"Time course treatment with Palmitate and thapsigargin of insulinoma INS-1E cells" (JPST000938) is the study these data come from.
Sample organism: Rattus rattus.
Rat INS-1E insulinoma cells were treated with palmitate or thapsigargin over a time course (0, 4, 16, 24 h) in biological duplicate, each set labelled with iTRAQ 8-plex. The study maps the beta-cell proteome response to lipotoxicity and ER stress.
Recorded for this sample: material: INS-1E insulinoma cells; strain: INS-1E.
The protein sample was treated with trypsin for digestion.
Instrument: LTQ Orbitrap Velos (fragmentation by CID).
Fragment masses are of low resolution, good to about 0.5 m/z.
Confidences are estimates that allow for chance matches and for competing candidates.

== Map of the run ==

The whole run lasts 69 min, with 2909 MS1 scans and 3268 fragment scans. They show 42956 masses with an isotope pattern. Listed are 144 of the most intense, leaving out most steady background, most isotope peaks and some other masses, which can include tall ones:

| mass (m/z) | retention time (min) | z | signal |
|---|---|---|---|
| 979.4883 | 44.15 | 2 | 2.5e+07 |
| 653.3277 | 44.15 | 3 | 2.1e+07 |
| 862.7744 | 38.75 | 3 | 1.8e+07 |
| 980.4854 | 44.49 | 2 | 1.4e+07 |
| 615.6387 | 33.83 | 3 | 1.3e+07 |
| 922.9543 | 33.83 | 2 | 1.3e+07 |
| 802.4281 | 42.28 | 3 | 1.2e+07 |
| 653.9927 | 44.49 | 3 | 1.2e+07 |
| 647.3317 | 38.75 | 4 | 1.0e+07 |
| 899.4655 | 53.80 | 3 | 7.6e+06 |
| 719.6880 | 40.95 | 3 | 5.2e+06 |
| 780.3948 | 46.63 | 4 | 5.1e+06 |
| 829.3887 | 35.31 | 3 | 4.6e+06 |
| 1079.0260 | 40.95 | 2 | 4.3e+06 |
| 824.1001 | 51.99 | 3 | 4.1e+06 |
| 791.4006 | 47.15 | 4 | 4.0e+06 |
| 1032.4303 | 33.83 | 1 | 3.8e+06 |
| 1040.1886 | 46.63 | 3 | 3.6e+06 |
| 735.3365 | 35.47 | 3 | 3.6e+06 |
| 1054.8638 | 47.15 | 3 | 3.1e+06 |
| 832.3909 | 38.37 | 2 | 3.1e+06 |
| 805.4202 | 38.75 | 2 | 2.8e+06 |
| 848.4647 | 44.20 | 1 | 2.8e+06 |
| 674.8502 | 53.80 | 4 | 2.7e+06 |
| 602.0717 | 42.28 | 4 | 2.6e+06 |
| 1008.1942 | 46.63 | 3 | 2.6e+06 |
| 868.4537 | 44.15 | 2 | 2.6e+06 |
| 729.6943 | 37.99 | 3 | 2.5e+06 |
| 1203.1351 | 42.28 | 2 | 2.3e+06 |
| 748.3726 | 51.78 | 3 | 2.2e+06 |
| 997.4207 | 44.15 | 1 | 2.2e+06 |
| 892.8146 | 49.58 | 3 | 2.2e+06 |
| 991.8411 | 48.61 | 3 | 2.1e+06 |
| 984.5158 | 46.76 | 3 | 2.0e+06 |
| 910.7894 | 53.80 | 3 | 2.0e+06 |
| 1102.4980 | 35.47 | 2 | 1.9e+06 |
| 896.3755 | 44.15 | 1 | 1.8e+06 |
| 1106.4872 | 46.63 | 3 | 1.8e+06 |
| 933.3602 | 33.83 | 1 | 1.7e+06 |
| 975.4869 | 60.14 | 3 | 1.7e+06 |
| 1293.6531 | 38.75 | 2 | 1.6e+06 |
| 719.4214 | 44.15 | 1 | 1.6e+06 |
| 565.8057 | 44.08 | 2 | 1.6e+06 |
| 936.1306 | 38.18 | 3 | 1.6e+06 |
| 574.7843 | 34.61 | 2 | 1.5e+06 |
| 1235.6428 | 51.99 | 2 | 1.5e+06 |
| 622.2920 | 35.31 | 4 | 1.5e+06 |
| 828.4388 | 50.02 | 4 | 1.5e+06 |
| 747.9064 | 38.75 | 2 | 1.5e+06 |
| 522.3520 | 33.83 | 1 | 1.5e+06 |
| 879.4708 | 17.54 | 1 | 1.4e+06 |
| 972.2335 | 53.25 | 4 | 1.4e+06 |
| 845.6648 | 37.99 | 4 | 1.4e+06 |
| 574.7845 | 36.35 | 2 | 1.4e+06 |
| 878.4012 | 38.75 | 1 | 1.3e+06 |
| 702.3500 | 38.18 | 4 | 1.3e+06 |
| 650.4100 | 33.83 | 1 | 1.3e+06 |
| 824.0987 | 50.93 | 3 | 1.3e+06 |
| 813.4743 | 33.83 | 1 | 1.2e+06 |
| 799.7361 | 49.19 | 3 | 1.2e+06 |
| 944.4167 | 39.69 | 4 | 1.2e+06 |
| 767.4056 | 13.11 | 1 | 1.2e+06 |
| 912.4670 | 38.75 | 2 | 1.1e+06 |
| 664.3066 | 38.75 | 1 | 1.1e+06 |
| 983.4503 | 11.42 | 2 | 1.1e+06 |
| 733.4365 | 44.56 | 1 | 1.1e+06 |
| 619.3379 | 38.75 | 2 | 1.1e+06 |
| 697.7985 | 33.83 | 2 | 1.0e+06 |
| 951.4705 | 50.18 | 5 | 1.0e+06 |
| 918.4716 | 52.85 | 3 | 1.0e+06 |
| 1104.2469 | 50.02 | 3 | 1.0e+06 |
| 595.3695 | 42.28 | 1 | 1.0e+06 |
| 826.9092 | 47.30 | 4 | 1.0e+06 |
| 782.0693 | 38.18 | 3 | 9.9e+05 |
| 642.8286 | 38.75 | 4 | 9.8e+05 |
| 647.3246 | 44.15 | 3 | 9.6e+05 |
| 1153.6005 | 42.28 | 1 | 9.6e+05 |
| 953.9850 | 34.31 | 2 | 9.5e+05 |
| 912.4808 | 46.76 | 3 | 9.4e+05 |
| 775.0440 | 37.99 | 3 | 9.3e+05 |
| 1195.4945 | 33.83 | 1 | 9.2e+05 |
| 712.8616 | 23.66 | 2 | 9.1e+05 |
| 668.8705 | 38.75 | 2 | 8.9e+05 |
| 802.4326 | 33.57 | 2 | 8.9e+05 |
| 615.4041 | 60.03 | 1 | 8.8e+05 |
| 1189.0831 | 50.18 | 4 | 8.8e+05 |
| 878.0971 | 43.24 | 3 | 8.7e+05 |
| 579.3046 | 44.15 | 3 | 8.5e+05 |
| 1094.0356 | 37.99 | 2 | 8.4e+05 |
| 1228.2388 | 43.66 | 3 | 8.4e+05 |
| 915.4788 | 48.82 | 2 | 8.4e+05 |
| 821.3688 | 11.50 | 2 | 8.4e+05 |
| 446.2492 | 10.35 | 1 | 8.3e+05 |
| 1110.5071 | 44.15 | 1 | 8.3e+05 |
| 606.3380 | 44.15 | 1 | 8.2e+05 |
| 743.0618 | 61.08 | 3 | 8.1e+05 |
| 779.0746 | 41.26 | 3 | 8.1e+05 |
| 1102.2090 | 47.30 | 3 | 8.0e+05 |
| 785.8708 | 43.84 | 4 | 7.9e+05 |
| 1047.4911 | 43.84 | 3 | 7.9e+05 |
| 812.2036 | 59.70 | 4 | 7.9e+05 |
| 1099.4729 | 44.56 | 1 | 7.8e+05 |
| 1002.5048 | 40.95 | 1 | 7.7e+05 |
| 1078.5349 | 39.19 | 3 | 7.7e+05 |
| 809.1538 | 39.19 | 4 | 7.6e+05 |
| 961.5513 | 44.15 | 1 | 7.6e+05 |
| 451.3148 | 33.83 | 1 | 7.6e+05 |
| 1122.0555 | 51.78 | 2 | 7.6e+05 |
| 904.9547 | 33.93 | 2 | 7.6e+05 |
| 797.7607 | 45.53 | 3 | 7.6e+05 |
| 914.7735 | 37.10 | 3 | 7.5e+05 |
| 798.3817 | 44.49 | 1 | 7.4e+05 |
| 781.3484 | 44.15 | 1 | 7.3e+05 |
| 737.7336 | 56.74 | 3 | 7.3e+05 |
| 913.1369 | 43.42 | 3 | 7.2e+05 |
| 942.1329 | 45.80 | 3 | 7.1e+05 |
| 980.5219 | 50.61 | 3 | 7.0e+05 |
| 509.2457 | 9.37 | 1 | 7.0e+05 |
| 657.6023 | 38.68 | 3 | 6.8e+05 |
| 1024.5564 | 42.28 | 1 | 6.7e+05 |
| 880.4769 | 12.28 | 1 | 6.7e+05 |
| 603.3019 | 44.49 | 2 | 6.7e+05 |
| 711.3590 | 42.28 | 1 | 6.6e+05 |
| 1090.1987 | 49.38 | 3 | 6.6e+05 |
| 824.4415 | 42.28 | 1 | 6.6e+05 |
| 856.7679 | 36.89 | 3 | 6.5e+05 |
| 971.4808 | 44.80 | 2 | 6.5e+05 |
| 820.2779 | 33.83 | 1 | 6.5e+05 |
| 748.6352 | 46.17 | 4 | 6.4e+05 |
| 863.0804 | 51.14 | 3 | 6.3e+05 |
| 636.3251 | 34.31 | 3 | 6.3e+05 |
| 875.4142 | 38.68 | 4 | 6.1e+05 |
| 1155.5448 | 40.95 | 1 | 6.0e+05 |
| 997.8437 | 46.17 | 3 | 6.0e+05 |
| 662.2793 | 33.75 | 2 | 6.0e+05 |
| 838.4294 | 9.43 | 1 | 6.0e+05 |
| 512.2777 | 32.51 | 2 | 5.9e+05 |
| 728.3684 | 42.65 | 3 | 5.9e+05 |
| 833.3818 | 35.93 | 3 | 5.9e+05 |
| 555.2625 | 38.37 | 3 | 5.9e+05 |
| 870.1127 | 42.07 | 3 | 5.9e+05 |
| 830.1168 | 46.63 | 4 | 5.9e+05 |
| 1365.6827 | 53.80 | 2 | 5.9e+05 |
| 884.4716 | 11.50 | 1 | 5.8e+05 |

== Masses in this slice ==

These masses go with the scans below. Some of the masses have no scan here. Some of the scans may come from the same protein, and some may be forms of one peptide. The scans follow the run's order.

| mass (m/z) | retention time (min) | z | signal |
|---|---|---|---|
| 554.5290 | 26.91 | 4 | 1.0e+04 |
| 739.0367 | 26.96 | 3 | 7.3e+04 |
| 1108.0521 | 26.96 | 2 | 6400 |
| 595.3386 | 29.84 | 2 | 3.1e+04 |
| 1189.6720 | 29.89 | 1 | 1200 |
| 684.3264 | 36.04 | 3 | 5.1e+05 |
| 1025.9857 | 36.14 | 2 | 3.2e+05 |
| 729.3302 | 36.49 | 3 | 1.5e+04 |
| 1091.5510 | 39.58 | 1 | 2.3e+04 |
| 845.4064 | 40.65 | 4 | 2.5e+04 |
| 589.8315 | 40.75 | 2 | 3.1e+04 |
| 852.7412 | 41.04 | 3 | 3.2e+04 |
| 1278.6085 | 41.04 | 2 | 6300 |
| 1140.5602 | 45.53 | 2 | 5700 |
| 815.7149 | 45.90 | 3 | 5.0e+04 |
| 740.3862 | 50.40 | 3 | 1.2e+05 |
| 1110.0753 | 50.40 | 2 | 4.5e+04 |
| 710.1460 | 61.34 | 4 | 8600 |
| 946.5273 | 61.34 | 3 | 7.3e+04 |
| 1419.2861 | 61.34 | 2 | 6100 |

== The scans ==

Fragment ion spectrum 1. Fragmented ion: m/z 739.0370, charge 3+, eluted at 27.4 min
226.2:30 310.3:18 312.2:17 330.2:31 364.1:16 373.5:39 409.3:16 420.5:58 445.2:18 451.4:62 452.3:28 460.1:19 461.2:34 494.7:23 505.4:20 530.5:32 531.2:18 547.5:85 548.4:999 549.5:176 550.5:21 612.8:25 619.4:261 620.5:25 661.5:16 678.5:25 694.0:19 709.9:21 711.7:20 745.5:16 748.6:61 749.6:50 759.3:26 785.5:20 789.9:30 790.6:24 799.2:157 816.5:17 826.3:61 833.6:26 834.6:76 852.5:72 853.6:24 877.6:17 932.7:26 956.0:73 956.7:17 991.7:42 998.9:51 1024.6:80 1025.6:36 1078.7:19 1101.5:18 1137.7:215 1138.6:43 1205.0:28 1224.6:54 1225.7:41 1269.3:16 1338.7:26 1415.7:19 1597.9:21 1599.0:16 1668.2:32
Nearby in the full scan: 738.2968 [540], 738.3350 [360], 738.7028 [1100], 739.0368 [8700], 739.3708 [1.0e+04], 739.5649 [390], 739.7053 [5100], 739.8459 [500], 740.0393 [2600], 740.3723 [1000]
Sequence: [Acetyl]-M[Oxidation]DDK[iTRAQ8plex]GDLSNEEAPK[iTRAQ8plex] (high, 99%)
Protein: Death-inducer obliterator 1 (Dido1, A0A8I5ZXE0, Rattus norvegicus)
Fragment matches: {"y_1": 451.4, "y_1++": 226.2, "y_2": 548.4, "y_3": 619.4, "y_4": 748.6, "y_5": 877.6, "y_6": 991.7, "y_7": 1078.7, "y_12++": 956.0, "b_4": 852.5, "b_6": 1024.6, "b_7": 1137.7, "b_8": 1224.6, "b_8++": 612.8, "b_9": 1338.7, "b_11++": 799.2, "y_2-H2O": 530.5, "y_2 iso1": 549.5, "y_3 iso1": 620.5, "b_4 iso1": 853.6, "b_6 iso1": 1025.6, "b_7 iso1": 1138.6, "b_8 iso1": 1225.7}

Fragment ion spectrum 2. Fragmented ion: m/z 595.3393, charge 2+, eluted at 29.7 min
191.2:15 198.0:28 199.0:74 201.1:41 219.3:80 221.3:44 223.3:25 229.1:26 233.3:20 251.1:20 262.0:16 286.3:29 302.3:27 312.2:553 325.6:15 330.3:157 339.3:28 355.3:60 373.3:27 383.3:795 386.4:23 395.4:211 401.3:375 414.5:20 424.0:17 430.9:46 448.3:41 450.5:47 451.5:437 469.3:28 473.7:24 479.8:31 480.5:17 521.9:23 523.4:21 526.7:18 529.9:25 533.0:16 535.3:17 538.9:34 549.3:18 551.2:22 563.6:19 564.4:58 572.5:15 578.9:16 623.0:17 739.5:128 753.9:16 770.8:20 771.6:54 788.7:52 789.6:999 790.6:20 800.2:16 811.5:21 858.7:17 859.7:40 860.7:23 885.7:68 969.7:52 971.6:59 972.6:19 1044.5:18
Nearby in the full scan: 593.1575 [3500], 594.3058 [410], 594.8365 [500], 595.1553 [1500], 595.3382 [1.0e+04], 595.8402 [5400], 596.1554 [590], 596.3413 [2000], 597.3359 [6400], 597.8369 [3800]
Sequence: [Acetyl]-ADTAPQLK[iTRAQ8plex] (high, 99%)
Protein: m7GpppX diphosphatase (Dcps, Q8K4F7, Rattus norvegicus)
Fragment matches: {"y_1": 451.5, "y_2": 564.4, "y_4": 789.6, "y_4++": 395.4, "y_5++": 430.9, "y_7++": 538.9, "b_2": 229.1, "b_3": 330.3, "b_4": 401.3, "b_7": 739.5, "y_4-H2O": 771.6, "b_3-H2O": 312.2, "b_4-H2O": 383.3, "a_2": 201.1, "a_3": 302.3, "a_4": 373.3, "y_4 iso1": 790.6}

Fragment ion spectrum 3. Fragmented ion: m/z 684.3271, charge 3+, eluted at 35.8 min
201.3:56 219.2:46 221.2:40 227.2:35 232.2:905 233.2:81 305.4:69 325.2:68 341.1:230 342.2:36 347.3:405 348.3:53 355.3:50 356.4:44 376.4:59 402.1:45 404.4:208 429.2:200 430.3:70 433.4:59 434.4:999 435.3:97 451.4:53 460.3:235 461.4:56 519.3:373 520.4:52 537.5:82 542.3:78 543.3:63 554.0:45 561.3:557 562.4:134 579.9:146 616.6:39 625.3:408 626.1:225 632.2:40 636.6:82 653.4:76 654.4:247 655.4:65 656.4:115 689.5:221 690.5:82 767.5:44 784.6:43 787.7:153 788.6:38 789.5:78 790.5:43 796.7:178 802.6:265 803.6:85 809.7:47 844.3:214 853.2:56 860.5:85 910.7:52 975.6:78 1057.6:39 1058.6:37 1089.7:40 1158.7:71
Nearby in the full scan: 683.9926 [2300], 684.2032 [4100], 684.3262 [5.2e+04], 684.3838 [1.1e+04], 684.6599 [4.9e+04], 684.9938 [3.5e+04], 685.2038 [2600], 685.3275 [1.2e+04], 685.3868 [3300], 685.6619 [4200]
Sequence: [iTRAQ8plex]-EPEEADNC[Carbamidomethyl]IQTLDGR (high, 99%)
Protein: 17S U2 SnRNP complex component HTATSF1 (Htatsf1, A6KSQ2, Rattus norvegicus)
Fragment matches: {"y_2": 232.2, "y_3": 347.3, "y_4": 460.3, "y_5": 561.3, "y_6": 689.5, "y_7": 802.6, "y_14++": 809.7, "b_1": 434.4, "b_4": 789.5, "b_5": 860.5, "b_6": 975.6, "b_7": 1089.7, "b_8++": 625.3, "b_11++": 796.7, "b_12++": 853.2, "b_13++": 910.7, "b_11-H2O++": 787.7, "b_12-H2O++": 844.3, "b_1 iso1": 435.3, "y_4 iso1": 461.4, "y_5 iso1": 562.4, "y_6 iso1": 690.5, "b_4 iso1": 790.5, "y_7 iso1": 803.6}

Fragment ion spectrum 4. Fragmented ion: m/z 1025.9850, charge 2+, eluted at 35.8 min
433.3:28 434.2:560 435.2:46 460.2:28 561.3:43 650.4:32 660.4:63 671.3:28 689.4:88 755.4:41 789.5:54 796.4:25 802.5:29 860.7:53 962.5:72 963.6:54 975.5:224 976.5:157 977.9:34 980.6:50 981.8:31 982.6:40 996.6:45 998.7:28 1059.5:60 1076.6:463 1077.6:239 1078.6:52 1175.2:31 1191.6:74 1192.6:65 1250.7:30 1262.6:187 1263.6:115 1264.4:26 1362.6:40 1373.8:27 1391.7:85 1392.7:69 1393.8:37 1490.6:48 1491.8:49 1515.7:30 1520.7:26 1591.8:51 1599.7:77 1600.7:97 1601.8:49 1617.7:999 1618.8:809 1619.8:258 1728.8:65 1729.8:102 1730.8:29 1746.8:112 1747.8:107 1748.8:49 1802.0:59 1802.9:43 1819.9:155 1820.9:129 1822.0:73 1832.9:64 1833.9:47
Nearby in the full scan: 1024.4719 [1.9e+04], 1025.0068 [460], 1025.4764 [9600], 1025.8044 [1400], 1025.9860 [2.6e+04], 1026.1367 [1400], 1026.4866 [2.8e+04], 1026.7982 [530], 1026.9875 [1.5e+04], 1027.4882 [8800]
The same neutral mass as scan 3, at another charge and at about the same time. The peaks in common include that scan's b_1, b_4, b_6, y_4, y_5, y_6 and y_7.
Sequence: [iTRAQ8plex]-EPEEADNC[Carbamidomethyl]IQTLDGR (high, 99%)
Protein: 17S U2 SnRNP complex component HTATSF1 (Htatsf1, A6KSQ2, Rattus norvegicus)
Fragment matches: {"y_4": 460.2, "y_5": 561.3, "y_6": 689.4, "y_7": 802.5, "y_8": 962.5, "y_9": 1076.6, "y_10": 1191.6, "y_11": 1262.6, "y_12": 1391.7, "y_13": 1520.7, "y_14": 1617.7, "b_1": 434.2, "b_3": 660.4, "b_4": 789.5, "b_6": 975.5, "b_9": 1362.6, "b_11": 1591.8, "b_13": 1819.9, "y_6-H2O": 671.3, "y_9-NH3": 1059.5, "y_12-H2O": 1373.8, "y_14-H2O": 1599.7, "y_14-NH3": 1600.7, "b_13-H2O": 1802.0, "b_1 iso1": 435.2, "y_8 iso1": 963.6, "b_6 iso1": 976.5, "y_9 iso1": 1077.6, "y_10 iso1": 1192.6, "y_11 iso1": 1263.6, "y_12 iso1": 1392.7, "y_14-NH3 iso1": 1601.8, "y_14 iso1": 1618.8, "b_13 iso1": 1820.9}

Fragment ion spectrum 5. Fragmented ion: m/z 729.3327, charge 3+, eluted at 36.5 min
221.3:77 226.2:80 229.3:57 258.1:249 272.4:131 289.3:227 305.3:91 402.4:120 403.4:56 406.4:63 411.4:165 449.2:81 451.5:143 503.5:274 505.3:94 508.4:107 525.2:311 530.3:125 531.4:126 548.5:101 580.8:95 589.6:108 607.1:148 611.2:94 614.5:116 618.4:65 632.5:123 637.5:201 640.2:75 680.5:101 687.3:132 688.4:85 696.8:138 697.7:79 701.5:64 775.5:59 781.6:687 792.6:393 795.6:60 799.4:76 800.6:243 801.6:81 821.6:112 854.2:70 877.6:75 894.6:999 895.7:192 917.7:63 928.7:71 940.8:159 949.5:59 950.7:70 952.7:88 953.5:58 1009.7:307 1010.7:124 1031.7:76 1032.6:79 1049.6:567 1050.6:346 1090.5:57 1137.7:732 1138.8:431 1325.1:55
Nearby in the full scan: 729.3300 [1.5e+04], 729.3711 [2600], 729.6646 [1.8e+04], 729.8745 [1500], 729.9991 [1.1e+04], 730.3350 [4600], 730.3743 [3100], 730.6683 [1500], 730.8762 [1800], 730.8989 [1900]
Sequence: [iTRAQ8plex]-TD[Dehydrated]DYLDQPC[Carbamidomethyl]C[Carbamidomethyl]ETINR (low, 40%) or [iTRAQ8plex]-TDD[Dehydrated]YLDQPC[Carbamidomethyl]C[Carbamidomethyl]ETINR (low, 40%) or [iTRAQ8plex]-T[Dehydrated]DDYLDQPC[Carbamidomethyl]C[Carbamidomethyl]ETINR (very low, 10%)
Protein: Rab GDP dissociation inhibitor beta (Gdi2, P50399, Rattus norvegicus)
Fragment matches, taking the likeliest candidate: {"y_2": 289.3, "y_3": 402.4, "y_5": 632.5, "y_6": 792.6, "y_8": 1049.6, "y_8++": 525.2, "y_9++": 589.6, "b_1": 406.4, "b_3": 618.4, "b_4": 781.6, "b_5": 894.6, "b_6": 1009.7, "b_7": 1137.7, "b_13++": 949.5, "y_2-NH3": 272.4, "y_5-H2O": 614.5, "y_6-NH3": 775.5, "y_8-H2O": 1031.7, "y_8-NH3": 1032.6, "b_5-NH3": 877.6, "b_13-H2O++": 940.8, "y_4 or b_2": 503.5, "b_5 iso1": 895.7, "b_6 iso1": 1010.7, "y_8 iso1": 1050.6, "b_7 iso1": 1138.8}

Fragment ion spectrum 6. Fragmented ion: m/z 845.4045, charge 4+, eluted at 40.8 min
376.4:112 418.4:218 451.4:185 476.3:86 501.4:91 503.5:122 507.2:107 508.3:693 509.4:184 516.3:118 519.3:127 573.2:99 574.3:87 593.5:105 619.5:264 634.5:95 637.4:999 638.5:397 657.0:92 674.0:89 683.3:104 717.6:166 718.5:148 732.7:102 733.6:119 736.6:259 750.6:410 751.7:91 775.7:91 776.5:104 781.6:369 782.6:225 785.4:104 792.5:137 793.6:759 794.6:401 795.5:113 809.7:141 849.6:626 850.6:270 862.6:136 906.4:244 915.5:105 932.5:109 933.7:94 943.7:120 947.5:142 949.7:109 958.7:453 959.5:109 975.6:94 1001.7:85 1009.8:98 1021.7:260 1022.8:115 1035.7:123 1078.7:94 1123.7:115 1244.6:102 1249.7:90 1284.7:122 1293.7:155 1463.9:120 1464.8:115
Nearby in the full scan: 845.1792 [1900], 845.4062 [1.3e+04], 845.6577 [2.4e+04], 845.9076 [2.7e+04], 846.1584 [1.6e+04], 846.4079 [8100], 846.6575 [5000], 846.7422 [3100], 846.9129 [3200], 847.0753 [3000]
Sequence: [iTRAQ8plex]-LTC[Carbamidomethyl]AVGDGGNDVSM[Oxidation]IQESDC[Carbamidomethyl]GVGVEGK[iTRAQ8plex] (high, 99%)
Protein: Phospholipid-transporting ATPase (Atp9a, A0A8I6GI47, Rattus norvegicus)
Fragment matches: {"y_1": 451.4, "y_2": 508.3, "y_3": 637.4, "y_4": 736.6, "y_5": 793.6, "y_7": 949.7, "y_15++": 958.7, "b_1": 418.4, "b_4": 750.6, "b_7": 1021.7, "b_8": 1078.7, "b_10": 1249.7, "b_12": 1463.9, "y_3-H2O": 619.5, "b_22-H2O++": 1284.7, "b_5 or b_14++": 849.6, "b_22++ or y_10-H2O": 1293.7, "y_2 iso1": 509.4, "y_3 iso1": 638.5, "b_4 iso1": 751.7, "y_5 iso1": 794.6, "b_7 iso1": 1022.8}

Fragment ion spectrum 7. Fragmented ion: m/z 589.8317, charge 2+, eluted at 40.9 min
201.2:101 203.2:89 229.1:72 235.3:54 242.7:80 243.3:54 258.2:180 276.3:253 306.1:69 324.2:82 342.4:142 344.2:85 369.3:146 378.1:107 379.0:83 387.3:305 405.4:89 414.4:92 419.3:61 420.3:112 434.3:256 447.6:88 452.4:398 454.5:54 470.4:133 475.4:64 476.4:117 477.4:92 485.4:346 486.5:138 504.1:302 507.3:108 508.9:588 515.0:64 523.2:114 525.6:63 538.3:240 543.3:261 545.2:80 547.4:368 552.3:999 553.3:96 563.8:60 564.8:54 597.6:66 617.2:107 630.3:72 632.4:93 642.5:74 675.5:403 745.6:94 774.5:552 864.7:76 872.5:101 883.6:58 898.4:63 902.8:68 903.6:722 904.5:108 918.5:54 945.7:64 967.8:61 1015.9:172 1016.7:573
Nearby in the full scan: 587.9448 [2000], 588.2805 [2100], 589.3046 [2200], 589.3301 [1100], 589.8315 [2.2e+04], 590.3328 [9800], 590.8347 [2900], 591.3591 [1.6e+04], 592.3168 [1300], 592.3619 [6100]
Sequence: [iTRAQ8plex]-ELQVELSG (high, 99%)
Protein: Stathmin-2 (Stmn2, P21818, Rattus norvegicus)
Fragment matches: {"y_3": 276.3, "y_4": 405.4, "y_6": 632.4, "y_7": 745.6, "b_1": 434.3, "b_2": 547.4, "b_3": 675.5, "b_4": 774.5, "b_5": 903.6, "b_6": 1016.7, "y_3-H2O": 258.2, "b_5 iso1": 904.5}

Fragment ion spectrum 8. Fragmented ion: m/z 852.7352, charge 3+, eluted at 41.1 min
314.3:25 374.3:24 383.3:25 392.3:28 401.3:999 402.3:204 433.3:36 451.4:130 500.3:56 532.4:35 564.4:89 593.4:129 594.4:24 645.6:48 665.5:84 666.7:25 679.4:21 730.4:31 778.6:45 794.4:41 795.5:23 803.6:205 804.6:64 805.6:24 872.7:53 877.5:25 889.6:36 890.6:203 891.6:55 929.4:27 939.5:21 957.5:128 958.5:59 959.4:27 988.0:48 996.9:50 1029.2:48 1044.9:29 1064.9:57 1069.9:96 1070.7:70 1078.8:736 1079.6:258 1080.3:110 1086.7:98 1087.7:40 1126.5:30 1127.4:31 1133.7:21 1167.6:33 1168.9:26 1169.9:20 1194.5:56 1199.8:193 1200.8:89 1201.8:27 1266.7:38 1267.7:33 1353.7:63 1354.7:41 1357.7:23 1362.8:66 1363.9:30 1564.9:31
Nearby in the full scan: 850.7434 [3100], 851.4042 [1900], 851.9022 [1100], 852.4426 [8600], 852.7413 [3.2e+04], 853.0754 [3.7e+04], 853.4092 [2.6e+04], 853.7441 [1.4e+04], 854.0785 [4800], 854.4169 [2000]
Sequence: [iTRAQ8plex]-SGGSPLSPVIYDSDM[Oxidation]DDVPER (fairly high, 90%)
Protein: Seizure 6-like protein 2 (Sez6l2, A6I9J3, Rattus norvegicus)
Fragment matches: {"y_3": 401.3, "y_4": 500.3, "y_6": 730.4, "y_10": 1194.5, "y_11": 1357.7, "y_11++": 679.4, "b_1": 392.3, "b_4": 593.4, "b_6": 803.6, "b_7": 890.6, "b_9": 1086.7, "b_10": 1199.8, "b_11": 1362.8, "b_13": 1564.9, "b_17++": 1029.2, "b_18++": 1078.8, "y_3-H2O": 383.3, "b_18-H2O++": 1069.9, "y_3 iso1": 402.3, "b_4 iso1": 594.4, "b_6 iso1": 804.6, "b_7 iso1": 891.6, "b_9 iso1": 1087.7, "b_10 iso1": 1200.8, "b_11 iso1": 1363.9}

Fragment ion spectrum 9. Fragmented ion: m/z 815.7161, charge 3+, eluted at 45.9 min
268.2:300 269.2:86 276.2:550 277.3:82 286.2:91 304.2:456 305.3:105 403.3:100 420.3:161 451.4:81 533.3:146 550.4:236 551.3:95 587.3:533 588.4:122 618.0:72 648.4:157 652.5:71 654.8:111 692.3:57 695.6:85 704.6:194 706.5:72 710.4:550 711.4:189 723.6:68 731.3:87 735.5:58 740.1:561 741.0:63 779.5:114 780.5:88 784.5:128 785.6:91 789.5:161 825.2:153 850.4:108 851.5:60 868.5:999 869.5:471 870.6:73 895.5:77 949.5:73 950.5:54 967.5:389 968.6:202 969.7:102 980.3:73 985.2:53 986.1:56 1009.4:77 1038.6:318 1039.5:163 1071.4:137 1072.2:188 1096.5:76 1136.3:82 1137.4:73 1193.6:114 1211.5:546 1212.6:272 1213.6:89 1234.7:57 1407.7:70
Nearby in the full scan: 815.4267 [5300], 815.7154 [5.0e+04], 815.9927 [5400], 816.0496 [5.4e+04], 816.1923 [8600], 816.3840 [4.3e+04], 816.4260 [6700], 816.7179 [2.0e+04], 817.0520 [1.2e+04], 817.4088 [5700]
Sequence: [iTRAQ8plex]-DLDSC[Carbamidomethyl]NSDPVAVASC[Carbamidomethyl]FVER (high, 99%)
Protein: Pleckstrin homology and RhoGEF domain containing G3 (Plekhg3, A0ABK0LLV4, Rattus norvegicus)
Fragment matches: {"y_2": 304.2, "y_3": 403.3, "y_4": 550.4, "y_5": 710.4, "y_8": 967.5, "y_9": 1038.6, "y_11": 1234.7, "y_11++": 618.0, "b_1": 420.3, "b_3": 648.4, "b_4": 735.5, "b_5": 895.5, "b_6": 1009.4, "b_7": 1096.5, "b_8": 1211.5, "b_9++": 654.8, "b_10": 1407.7, "b_10++": 704.6, "b_11++": 740.1, "b_12++": 789.5, "b_13++": 825.2, "b_17++": 1071.4, "b_18++": 1136.3, "y_2-H2O": 286.2, "y_6-H2O": 779.5, "y_7-H2O": 850.4, "y_8-H2O": 949.5, "b_8-H2O": 1193.6, "b_10-H2O++": 695.6, "b_2 or y_4-NH3": 533.3, "y_7 or b_14++": 868.5, "y_4 iso1": 551.3, "y_5 iso1": 711.4, "y_8 iso1": 968.6, "y_9 iso1": 1039.5, "b_8 iso1": 1212.6}

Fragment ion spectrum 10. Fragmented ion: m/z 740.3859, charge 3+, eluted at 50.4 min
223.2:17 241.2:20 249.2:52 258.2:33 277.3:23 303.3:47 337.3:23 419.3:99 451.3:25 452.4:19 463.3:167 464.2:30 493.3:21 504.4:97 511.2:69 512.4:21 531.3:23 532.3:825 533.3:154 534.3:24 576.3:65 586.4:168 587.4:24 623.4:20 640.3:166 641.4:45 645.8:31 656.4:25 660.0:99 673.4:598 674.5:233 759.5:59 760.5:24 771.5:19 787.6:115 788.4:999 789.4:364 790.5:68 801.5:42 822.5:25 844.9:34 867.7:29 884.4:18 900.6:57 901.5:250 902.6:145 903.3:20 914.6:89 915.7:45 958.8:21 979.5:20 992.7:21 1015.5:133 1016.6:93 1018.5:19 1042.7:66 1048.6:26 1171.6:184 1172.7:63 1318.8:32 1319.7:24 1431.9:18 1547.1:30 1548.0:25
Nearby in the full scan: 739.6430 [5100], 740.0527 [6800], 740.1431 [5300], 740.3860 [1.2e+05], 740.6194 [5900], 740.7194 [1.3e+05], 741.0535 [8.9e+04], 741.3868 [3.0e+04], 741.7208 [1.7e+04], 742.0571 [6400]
Sequence: [iTRAQ8plex]-NIPN[Deamidated]GLQEFLDPLC[Carbamidomethyl]QR (fairly high, 85%) or [iTRAQ8plex]-N[Deamidated]IPNGLQEFLDPLC[Carbamidomethyl]QR (very low, 10%)
Protein: Afadin (Afdn, O35889, Rattus norvegicus)
Fragment matches, taking the likeliest candidate: {"y_2": 303.3, "y_3": 463.3, "y_4": 576.3, "y_5": 673.4, "y_5++": 337.3, "y_6": 788.4, "y_7": 901.5, "y_7++": 451.3, "y_8": 1048.6, "b_1": 419.3, "b_2": 532.3, "b_5": 801.5, "b_6": 914.6, "b_7": 1042.7, "b_8": 1171.6, "b_8++": 586.4, "b_9": 1318.8, "b_9++": 660.0, "b_10": 1431.9, "b_12++": 822.5, "y_5-NH3": 656.4, "a_2": 504.4, "y_3 iso1": 464.2, "b_2 iso1": 533.3, "y_5 iso1": 674.5, "y_6 iso1": 789.4, "y_7 iso1": 902.6, "b_6 iso1": 915.7, "b_8 iso1": 1172.7, "b_9 iso1": 1319.7}

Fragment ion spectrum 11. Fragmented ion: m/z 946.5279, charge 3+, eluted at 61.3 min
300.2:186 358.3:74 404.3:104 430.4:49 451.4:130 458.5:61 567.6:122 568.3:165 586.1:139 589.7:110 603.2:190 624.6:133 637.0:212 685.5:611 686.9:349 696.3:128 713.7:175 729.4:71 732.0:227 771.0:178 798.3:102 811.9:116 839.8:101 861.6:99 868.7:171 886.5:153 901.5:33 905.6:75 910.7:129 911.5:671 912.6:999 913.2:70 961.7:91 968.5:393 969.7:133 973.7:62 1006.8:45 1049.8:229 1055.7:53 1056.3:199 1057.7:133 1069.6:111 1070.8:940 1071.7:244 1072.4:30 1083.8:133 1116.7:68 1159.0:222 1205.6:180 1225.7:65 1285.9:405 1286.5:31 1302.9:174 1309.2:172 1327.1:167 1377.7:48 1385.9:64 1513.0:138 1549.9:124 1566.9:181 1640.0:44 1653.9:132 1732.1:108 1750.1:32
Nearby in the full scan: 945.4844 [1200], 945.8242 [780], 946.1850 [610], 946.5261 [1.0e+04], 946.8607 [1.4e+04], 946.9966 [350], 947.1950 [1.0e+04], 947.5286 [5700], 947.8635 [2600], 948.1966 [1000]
Sequence: [Acetyl]-ADAASQVLLGSGLTILSQPLM[Oxidation]YVK[iTRAQ8plex] (high, 99%)
Protein: Mitochondrial carrier homolog 2 (C. elegans) (Predicted), isoform CRA_b (Mtch2_predicted, A6HN83, Rattus norvegicus)
Fragment matches: {"y_1": 451.4, "y_3": 713.7, "y_5": 973.7, "y_6": 1070.8, "y_8": 1285.9, "b_3": 300.2, "b_5": 458.5, "b_6": 586.1, "b_7": 685.5, "b_9": 911.5, "b_10": 968.5, "b_11": 1055.7, "b_13": 1225.7, "b_17": 1640.0, "b_6-H2O": 568.3, "b_18-H2O": 1750.1, "a_5": 430.4, "b_10 iso1": 969.7, "y_6 iso1": 1071.7}

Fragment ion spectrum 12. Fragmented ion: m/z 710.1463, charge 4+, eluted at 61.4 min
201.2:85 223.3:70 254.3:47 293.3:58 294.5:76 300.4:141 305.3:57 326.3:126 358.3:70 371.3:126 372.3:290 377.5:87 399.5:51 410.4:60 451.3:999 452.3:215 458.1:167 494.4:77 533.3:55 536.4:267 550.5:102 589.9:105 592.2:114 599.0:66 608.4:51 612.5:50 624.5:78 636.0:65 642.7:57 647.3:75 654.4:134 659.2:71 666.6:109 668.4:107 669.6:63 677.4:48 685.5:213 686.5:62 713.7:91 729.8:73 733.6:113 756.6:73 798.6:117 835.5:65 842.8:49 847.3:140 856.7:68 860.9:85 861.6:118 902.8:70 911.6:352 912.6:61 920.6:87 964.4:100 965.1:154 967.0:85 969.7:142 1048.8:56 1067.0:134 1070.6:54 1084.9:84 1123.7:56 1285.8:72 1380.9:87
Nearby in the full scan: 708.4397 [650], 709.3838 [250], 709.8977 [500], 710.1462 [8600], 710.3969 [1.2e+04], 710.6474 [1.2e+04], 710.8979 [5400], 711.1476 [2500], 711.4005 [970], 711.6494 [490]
The same neutral mass as scan 11, in a different charge state and at about the same time. Shared peaks include that scan's b_3, b_5, b_7, b_9, y_1, y_3, y_6 and y_8.
Sequence: [Acetyl]-ADAASQVLLGSGLTILSQPLM[Oxidation]YVK[iTRAQ8plex] (high, 99%)
Protein: Mitochondrial carrier homolog 2 (C. elegans) (Predicted), isoform CRA_b (Mtch2_predicted, A6HN83, Rattus norvegicus)
Fragment matches: {"y_1": 451.3, "y_2": 550.5, "y_3": 713.7, "y_6": 1070.6, "y_8": 1285.8, "y_10++": 756.6, "y_15++": 964.4, "b_3": 300.4, "b_4": 371.3, "b_5": 458.1, "b_7": 685.5, "b_8": 798.6, "b_9": 911.6, "y_9-H2O": 1380.9, "b_7-NH3": 668.4, "a_2": 201.2, "y_1 iso1": 452.3, "b_7 iso1": 686.5, "b_9 iso1": 912.6}

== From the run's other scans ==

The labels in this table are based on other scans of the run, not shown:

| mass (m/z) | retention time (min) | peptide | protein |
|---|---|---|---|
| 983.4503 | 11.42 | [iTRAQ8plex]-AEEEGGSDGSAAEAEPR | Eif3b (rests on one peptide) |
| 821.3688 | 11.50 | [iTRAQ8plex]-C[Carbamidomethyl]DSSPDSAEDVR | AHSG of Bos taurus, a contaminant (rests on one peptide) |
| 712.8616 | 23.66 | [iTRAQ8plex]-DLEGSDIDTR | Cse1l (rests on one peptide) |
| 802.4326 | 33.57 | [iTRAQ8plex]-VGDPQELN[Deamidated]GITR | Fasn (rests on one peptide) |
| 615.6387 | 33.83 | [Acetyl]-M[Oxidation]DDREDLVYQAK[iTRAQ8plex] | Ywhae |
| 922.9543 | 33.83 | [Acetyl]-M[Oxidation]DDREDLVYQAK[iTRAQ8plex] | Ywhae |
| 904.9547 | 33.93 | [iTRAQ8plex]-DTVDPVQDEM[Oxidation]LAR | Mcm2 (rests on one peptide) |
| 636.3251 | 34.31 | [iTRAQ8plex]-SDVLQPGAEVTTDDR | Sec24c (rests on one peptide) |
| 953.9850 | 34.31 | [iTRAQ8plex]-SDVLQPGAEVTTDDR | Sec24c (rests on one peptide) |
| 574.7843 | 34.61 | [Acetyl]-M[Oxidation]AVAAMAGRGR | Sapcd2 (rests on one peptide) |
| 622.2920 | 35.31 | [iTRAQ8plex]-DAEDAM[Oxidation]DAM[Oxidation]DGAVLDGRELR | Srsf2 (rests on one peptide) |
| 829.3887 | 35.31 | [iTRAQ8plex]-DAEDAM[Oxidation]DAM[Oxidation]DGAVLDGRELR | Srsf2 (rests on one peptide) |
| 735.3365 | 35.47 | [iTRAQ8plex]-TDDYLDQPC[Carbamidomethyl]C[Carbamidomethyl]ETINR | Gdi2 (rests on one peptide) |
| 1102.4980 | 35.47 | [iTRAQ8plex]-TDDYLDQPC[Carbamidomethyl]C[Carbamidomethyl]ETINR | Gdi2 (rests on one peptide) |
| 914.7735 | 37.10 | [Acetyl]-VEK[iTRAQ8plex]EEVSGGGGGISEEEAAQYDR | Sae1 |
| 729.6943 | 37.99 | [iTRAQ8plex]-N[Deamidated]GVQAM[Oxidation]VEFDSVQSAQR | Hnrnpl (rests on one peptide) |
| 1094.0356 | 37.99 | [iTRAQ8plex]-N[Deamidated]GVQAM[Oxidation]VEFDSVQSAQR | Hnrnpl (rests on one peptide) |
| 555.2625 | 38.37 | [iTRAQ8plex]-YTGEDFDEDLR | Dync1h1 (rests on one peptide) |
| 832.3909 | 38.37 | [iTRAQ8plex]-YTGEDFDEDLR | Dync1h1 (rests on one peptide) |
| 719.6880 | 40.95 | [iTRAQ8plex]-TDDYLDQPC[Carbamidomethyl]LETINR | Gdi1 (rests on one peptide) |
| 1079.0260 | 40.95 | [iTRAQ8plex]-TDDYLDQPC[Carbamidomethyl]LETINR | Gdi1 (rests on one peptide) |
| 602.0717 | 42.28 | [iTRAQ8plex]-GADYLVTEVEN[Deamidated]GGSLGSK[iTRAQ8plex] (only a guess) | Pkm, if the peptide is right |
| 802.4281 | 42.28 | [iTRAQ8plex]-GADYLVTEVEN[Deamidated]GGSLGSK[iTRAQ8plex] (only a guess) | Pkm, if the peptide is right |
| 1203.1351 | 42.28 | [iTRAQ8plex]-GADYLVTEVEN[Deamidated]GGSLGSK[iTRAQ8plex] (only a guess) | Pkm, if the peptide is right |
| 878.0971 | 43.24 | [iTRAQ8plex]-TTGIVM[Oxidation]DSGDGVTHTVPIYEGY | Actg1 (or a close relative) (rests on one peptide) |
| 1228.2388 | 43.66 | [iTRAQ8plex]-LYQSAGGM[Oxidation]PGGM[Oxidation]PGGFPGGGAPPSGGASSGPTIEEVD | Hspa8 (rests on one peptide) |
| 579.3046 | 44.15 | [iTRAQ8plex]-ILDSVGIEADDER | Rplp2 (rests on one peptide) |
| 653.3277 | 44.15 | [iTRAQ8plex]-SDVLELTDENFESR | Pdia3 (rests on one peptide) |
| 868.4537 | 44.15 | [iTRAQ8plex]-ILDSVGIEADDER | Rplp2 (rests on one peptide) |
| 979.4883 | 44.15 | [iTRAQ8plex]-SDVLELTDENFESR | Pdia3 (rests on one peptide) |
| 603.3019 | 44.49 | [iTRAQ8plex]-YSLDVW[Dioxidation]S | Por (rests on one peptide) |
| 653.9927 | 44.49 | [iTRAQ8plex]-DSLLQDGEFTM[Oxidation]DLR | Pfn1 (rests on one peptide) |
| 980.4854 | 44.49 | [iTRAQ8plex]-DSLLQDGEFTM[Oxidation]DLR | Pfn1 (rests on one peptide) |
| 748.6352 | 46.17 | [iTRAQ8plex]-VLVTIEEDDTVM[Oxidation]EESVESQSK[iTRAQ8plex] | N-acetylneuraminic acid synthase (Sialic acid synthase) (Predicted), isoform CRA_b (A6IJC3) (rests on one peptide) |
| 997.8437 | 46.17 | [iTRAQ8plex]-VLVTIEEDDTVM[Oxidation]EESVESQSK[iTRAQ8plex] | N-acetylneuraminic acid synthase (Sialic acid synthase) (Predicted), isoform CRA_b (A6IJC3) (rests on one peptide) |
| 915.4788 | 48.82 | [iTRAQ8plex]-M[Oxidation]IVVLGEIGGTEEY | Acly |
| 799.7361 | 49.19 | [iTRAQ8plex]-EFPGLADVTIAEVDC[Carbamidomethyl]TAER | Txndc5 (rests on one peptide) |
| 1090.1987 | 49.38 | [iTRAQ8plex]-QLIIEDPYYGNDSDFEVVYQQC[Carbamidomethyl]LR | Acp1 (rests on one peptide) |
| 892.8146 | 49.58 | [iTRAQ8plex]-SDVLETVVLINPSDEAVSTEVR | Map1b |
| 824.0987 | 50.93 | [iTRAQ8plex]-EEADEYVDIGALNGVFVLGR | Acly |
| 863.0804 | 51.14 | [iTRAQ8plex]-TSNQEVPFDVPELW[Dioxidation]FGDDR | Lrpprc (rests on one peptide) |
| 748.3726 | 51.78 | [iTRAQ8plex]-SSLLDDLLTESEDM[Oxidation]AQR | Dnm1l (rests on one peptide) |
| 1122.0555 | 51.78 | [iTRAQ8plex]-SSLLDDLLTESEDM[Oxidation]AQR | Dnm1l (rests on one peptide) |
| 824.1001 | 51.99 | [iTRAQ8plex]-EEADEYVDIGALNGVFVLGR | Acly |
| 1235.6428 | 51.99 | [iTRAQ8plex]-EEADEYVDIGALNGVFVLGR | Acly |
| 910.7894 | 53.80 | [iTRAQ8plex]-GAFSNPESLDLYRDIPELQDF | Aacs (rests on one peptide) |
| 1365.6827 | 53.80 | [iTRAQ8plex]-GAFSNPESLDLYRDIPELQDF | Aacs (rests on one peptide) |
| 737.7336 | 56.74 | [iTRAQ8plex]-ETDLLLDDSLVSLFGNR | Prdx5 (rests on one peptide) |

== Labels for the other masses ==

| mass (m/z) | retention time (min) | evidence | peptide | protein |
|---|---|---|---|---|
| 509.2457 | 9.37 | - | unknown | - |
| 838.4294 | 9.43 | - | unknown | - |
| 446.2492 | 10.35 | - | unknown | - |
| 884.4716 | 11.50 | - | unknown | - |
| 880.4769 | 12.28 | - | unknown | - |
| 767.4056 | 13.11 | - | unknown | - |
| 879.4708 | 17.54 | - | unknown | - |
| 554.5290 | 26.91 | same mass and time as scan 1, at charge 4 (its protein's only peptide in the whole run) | [Acetyl]-M[Oxidation]DDK[iTRAQ8plex]GDLSNEEAPK[iTRAQ8plex] | Dido1 (rests on one peptide) |
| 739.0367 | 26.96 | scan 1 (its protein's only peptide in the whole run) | [Acetyl]-M[Oxidation]DDK[iTRAQ8plex]GDLSNEEAPK[iTRAQ8plex] | Dido1 (rests on one peptide) |
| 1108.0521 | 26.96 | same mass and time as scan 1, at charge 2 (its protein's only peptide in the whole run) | [Acetyl]-M[Oxidation]DDK[iTRAQ8plex]GDLSNEEAPK[iTRAQ8plex] | Dido1 (rests on one peptide) |
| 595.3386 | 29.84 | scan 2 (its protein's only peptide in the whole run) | [Acetyl]-ADTAPQLK[iTRAQ8plex] | Dcps (rests on one peptide) |
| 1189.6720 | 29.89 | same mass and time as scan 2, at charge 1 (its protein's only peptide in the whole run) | [Acetyl]-ADTAPQLK[iTRAQ8plex] | Dcps (rests on one peptide) |
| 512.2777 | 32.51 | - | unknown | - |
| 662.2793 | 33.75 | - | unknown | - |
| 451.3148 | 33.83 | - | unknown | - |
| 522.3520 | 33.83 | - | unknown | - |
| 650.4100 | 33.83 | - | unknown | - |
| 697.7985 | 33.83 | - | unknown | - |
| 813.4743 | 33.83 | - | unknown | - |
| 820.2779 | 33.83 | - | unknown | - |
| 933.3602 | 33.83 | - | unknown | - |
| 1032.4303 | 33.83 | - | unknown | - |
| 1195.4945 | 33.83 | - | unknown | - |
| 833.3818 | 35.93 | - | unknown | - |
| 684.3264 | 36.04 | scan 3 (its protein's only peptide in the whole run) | [iTRAQ8plex]-EPEEADNC[Carbamidomethyl]IQTLDGR | Htatsf1 (rests on one peptide) |
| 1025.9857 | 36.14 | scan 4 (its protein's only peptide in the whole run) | [iTRAQ8plex]-EPEEADNC[Carbamidomethyl]IQTLDGR | Htatsf1 (rests on one peptide) |
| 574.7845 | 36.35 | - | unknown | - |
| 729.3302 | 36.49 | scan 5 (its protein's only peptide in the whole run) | [iTRAQ8plex]-TD[Dehydrated]DYLDQPC[Carbamidomethyl]C[Carbamidomethyl]ETINR (site uncertain) | Gdi2 (rests on one peptide) |
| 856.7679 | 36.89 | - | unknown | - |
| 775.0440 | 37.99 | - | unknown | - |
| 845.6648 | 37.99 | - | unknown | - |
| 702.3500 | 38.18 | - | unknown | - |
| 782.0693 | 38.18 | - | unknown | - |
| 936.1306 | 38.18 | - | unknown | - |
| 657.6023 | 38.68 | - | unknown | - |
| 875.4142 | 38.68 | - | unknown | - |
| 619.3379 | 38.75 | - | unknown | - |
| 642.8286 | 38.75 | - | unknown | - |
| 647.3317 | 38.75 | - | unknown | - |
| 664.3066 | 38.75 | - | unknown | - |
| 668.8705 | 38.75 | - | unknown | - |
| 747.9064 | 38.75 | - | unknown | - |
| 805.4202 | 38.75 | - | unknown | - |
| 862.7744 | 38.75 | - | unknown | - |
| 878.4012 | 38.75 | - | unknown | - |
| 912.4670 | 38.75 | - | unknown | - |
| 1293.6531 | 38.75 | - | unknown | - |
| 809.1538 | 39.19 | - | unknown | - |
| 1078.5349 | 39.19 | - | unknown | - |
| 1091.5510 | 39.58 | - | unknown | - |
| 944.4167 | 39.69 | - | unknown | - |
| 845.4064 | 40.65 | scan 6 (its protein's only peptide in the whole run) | [iTRAQ8plex]-LTC[Carbamidomethyl]AVGDGGNDVSM[Oxidation]IQESDC[Carbamidomethyl]GVGVEGK[iTRAQ8plex] | Atp9a (rests on one peptide) |
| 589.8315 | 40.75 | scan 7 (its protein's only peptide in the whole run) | [iTRAQ8plex]-ELQVELSG | Stmn2 (rests on one peptide) |
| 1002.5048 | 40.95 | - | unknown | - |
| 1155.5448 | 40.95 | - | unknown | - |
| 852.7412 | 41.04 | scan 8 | [iTRAQ8plex]-SGGSPLSPVIYDSDM[Oxidation]DDVPER | Sez6l2 |
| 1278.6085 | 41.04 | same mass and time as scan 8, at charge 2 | [iTRAQ8plex]-SGGSPLSPVIYDSDM[Oxidation]DDVPER | Sez6l2 |
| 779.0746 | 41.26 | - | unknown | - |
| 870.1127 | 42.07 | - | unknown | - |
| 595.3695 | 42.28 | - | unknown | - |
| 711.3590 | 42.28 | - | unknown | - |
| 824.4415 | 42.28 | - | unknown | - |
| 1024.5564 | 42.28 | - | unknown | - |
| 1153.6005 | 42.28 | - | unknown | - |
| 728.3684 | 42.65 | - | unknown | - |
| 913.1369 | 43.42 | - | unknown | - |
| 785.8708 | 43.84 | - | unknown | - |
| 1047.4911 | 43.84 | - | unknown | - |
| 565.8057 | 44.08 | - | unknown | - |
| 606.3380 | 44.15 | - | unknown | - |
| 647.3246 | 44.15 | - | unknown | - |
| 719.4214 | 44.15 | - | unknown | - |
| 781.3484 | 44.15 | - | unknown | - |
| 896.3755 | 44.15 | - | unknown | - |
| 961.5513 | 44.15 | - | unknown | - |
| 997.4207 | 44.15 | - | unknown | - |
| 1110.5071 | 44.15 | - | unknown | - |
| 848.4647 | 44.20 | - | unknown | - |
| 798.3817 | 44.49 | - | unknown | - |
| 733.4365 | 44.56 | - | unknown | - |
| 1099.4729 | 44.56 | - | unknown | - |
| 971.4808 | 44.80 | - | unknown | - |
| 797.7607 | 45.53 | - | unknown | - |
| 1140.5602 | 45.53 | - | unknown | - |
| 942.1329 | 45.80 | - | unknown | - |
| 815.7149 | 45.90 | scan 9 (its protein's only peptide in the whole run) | [iTRAQ8plex]-DLDSC[Carbamidomethyl]NSDPVAVASC[Carbamidomethyl]FVER | Plekhg3 (rests on one peptide) |
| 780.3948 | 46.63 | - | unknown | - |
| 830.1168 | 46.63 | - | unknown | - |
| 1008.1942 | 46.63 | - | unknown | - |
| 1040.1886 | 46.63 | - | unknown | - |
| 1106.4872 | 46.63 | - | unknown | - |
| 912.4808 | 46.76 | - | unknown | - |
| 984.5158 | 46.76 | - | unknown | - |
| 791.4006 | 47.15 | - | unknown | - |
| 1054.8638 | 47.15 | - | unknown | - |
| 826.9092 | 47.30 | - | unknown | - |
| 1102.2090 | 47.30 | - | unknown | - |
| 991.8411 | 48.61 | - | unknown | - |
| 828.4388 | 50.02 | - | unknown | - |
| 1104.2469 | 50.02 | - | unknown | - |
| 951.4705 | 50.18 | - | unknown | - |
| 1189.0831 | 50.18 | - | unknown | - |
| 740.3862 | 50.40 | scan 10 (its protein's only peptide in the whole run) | [iTRAQ8plex]-NIPN[Deamidated]GLQEFLDPLC[Carbamidomethyl]QR (site uncertain) | Afdn (rests on one peptide) |
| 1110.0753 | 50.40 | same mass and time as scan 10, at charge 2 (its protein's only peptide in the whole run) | [iTRAQ8plex]-NIPN[Deamidated]GLQEFLDPLC[Carbamidomethyl]QR (site uncertain) | Afdn (rests on one peptide) |
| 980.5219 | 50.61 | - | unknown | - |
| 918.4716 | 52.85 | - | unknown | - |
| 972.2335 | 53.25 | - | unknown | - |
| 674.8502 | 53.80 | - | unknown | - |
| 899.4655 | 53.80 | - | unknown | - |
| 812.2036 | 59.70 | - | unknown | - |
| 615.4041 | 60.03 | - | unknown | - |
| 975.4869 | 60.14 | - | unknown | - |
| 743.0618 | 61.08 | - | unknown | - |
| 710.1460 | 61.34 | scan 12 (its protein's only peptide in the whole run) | [Acetyl]-ADAASQVLLGSGLTILSQPLM[Oxidation]YVK[iTRAQ8plex] | Mitochondrial carrier homolog 2 (C. elegans) (Predicted), isoform CRA_b (A6HN83) (rests on one peptide) |
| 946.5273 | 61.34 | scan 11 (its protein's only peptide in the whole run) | [Acetyl]-ADAASQVLLGSGLTILSQPLM[Oxidation]YVK[iTRAQ8plex] | Mitochondrial carrier homolog 2 (C. elegans) (Predicted), isoform CRA_b (A6HN83) (rests on one peptide) |
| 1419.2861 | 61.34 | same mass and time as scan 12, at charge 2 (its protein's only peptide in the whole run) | [Acetyl]-ADAASQVLLGSGLTILSQPLM[Oxidation]YVK[iTRAQ8plex] | Mitochondrial carrier homolog 2 (C. elegans) (Predicted), isoform CRA_b (A6HN83) (rests on one peptide) |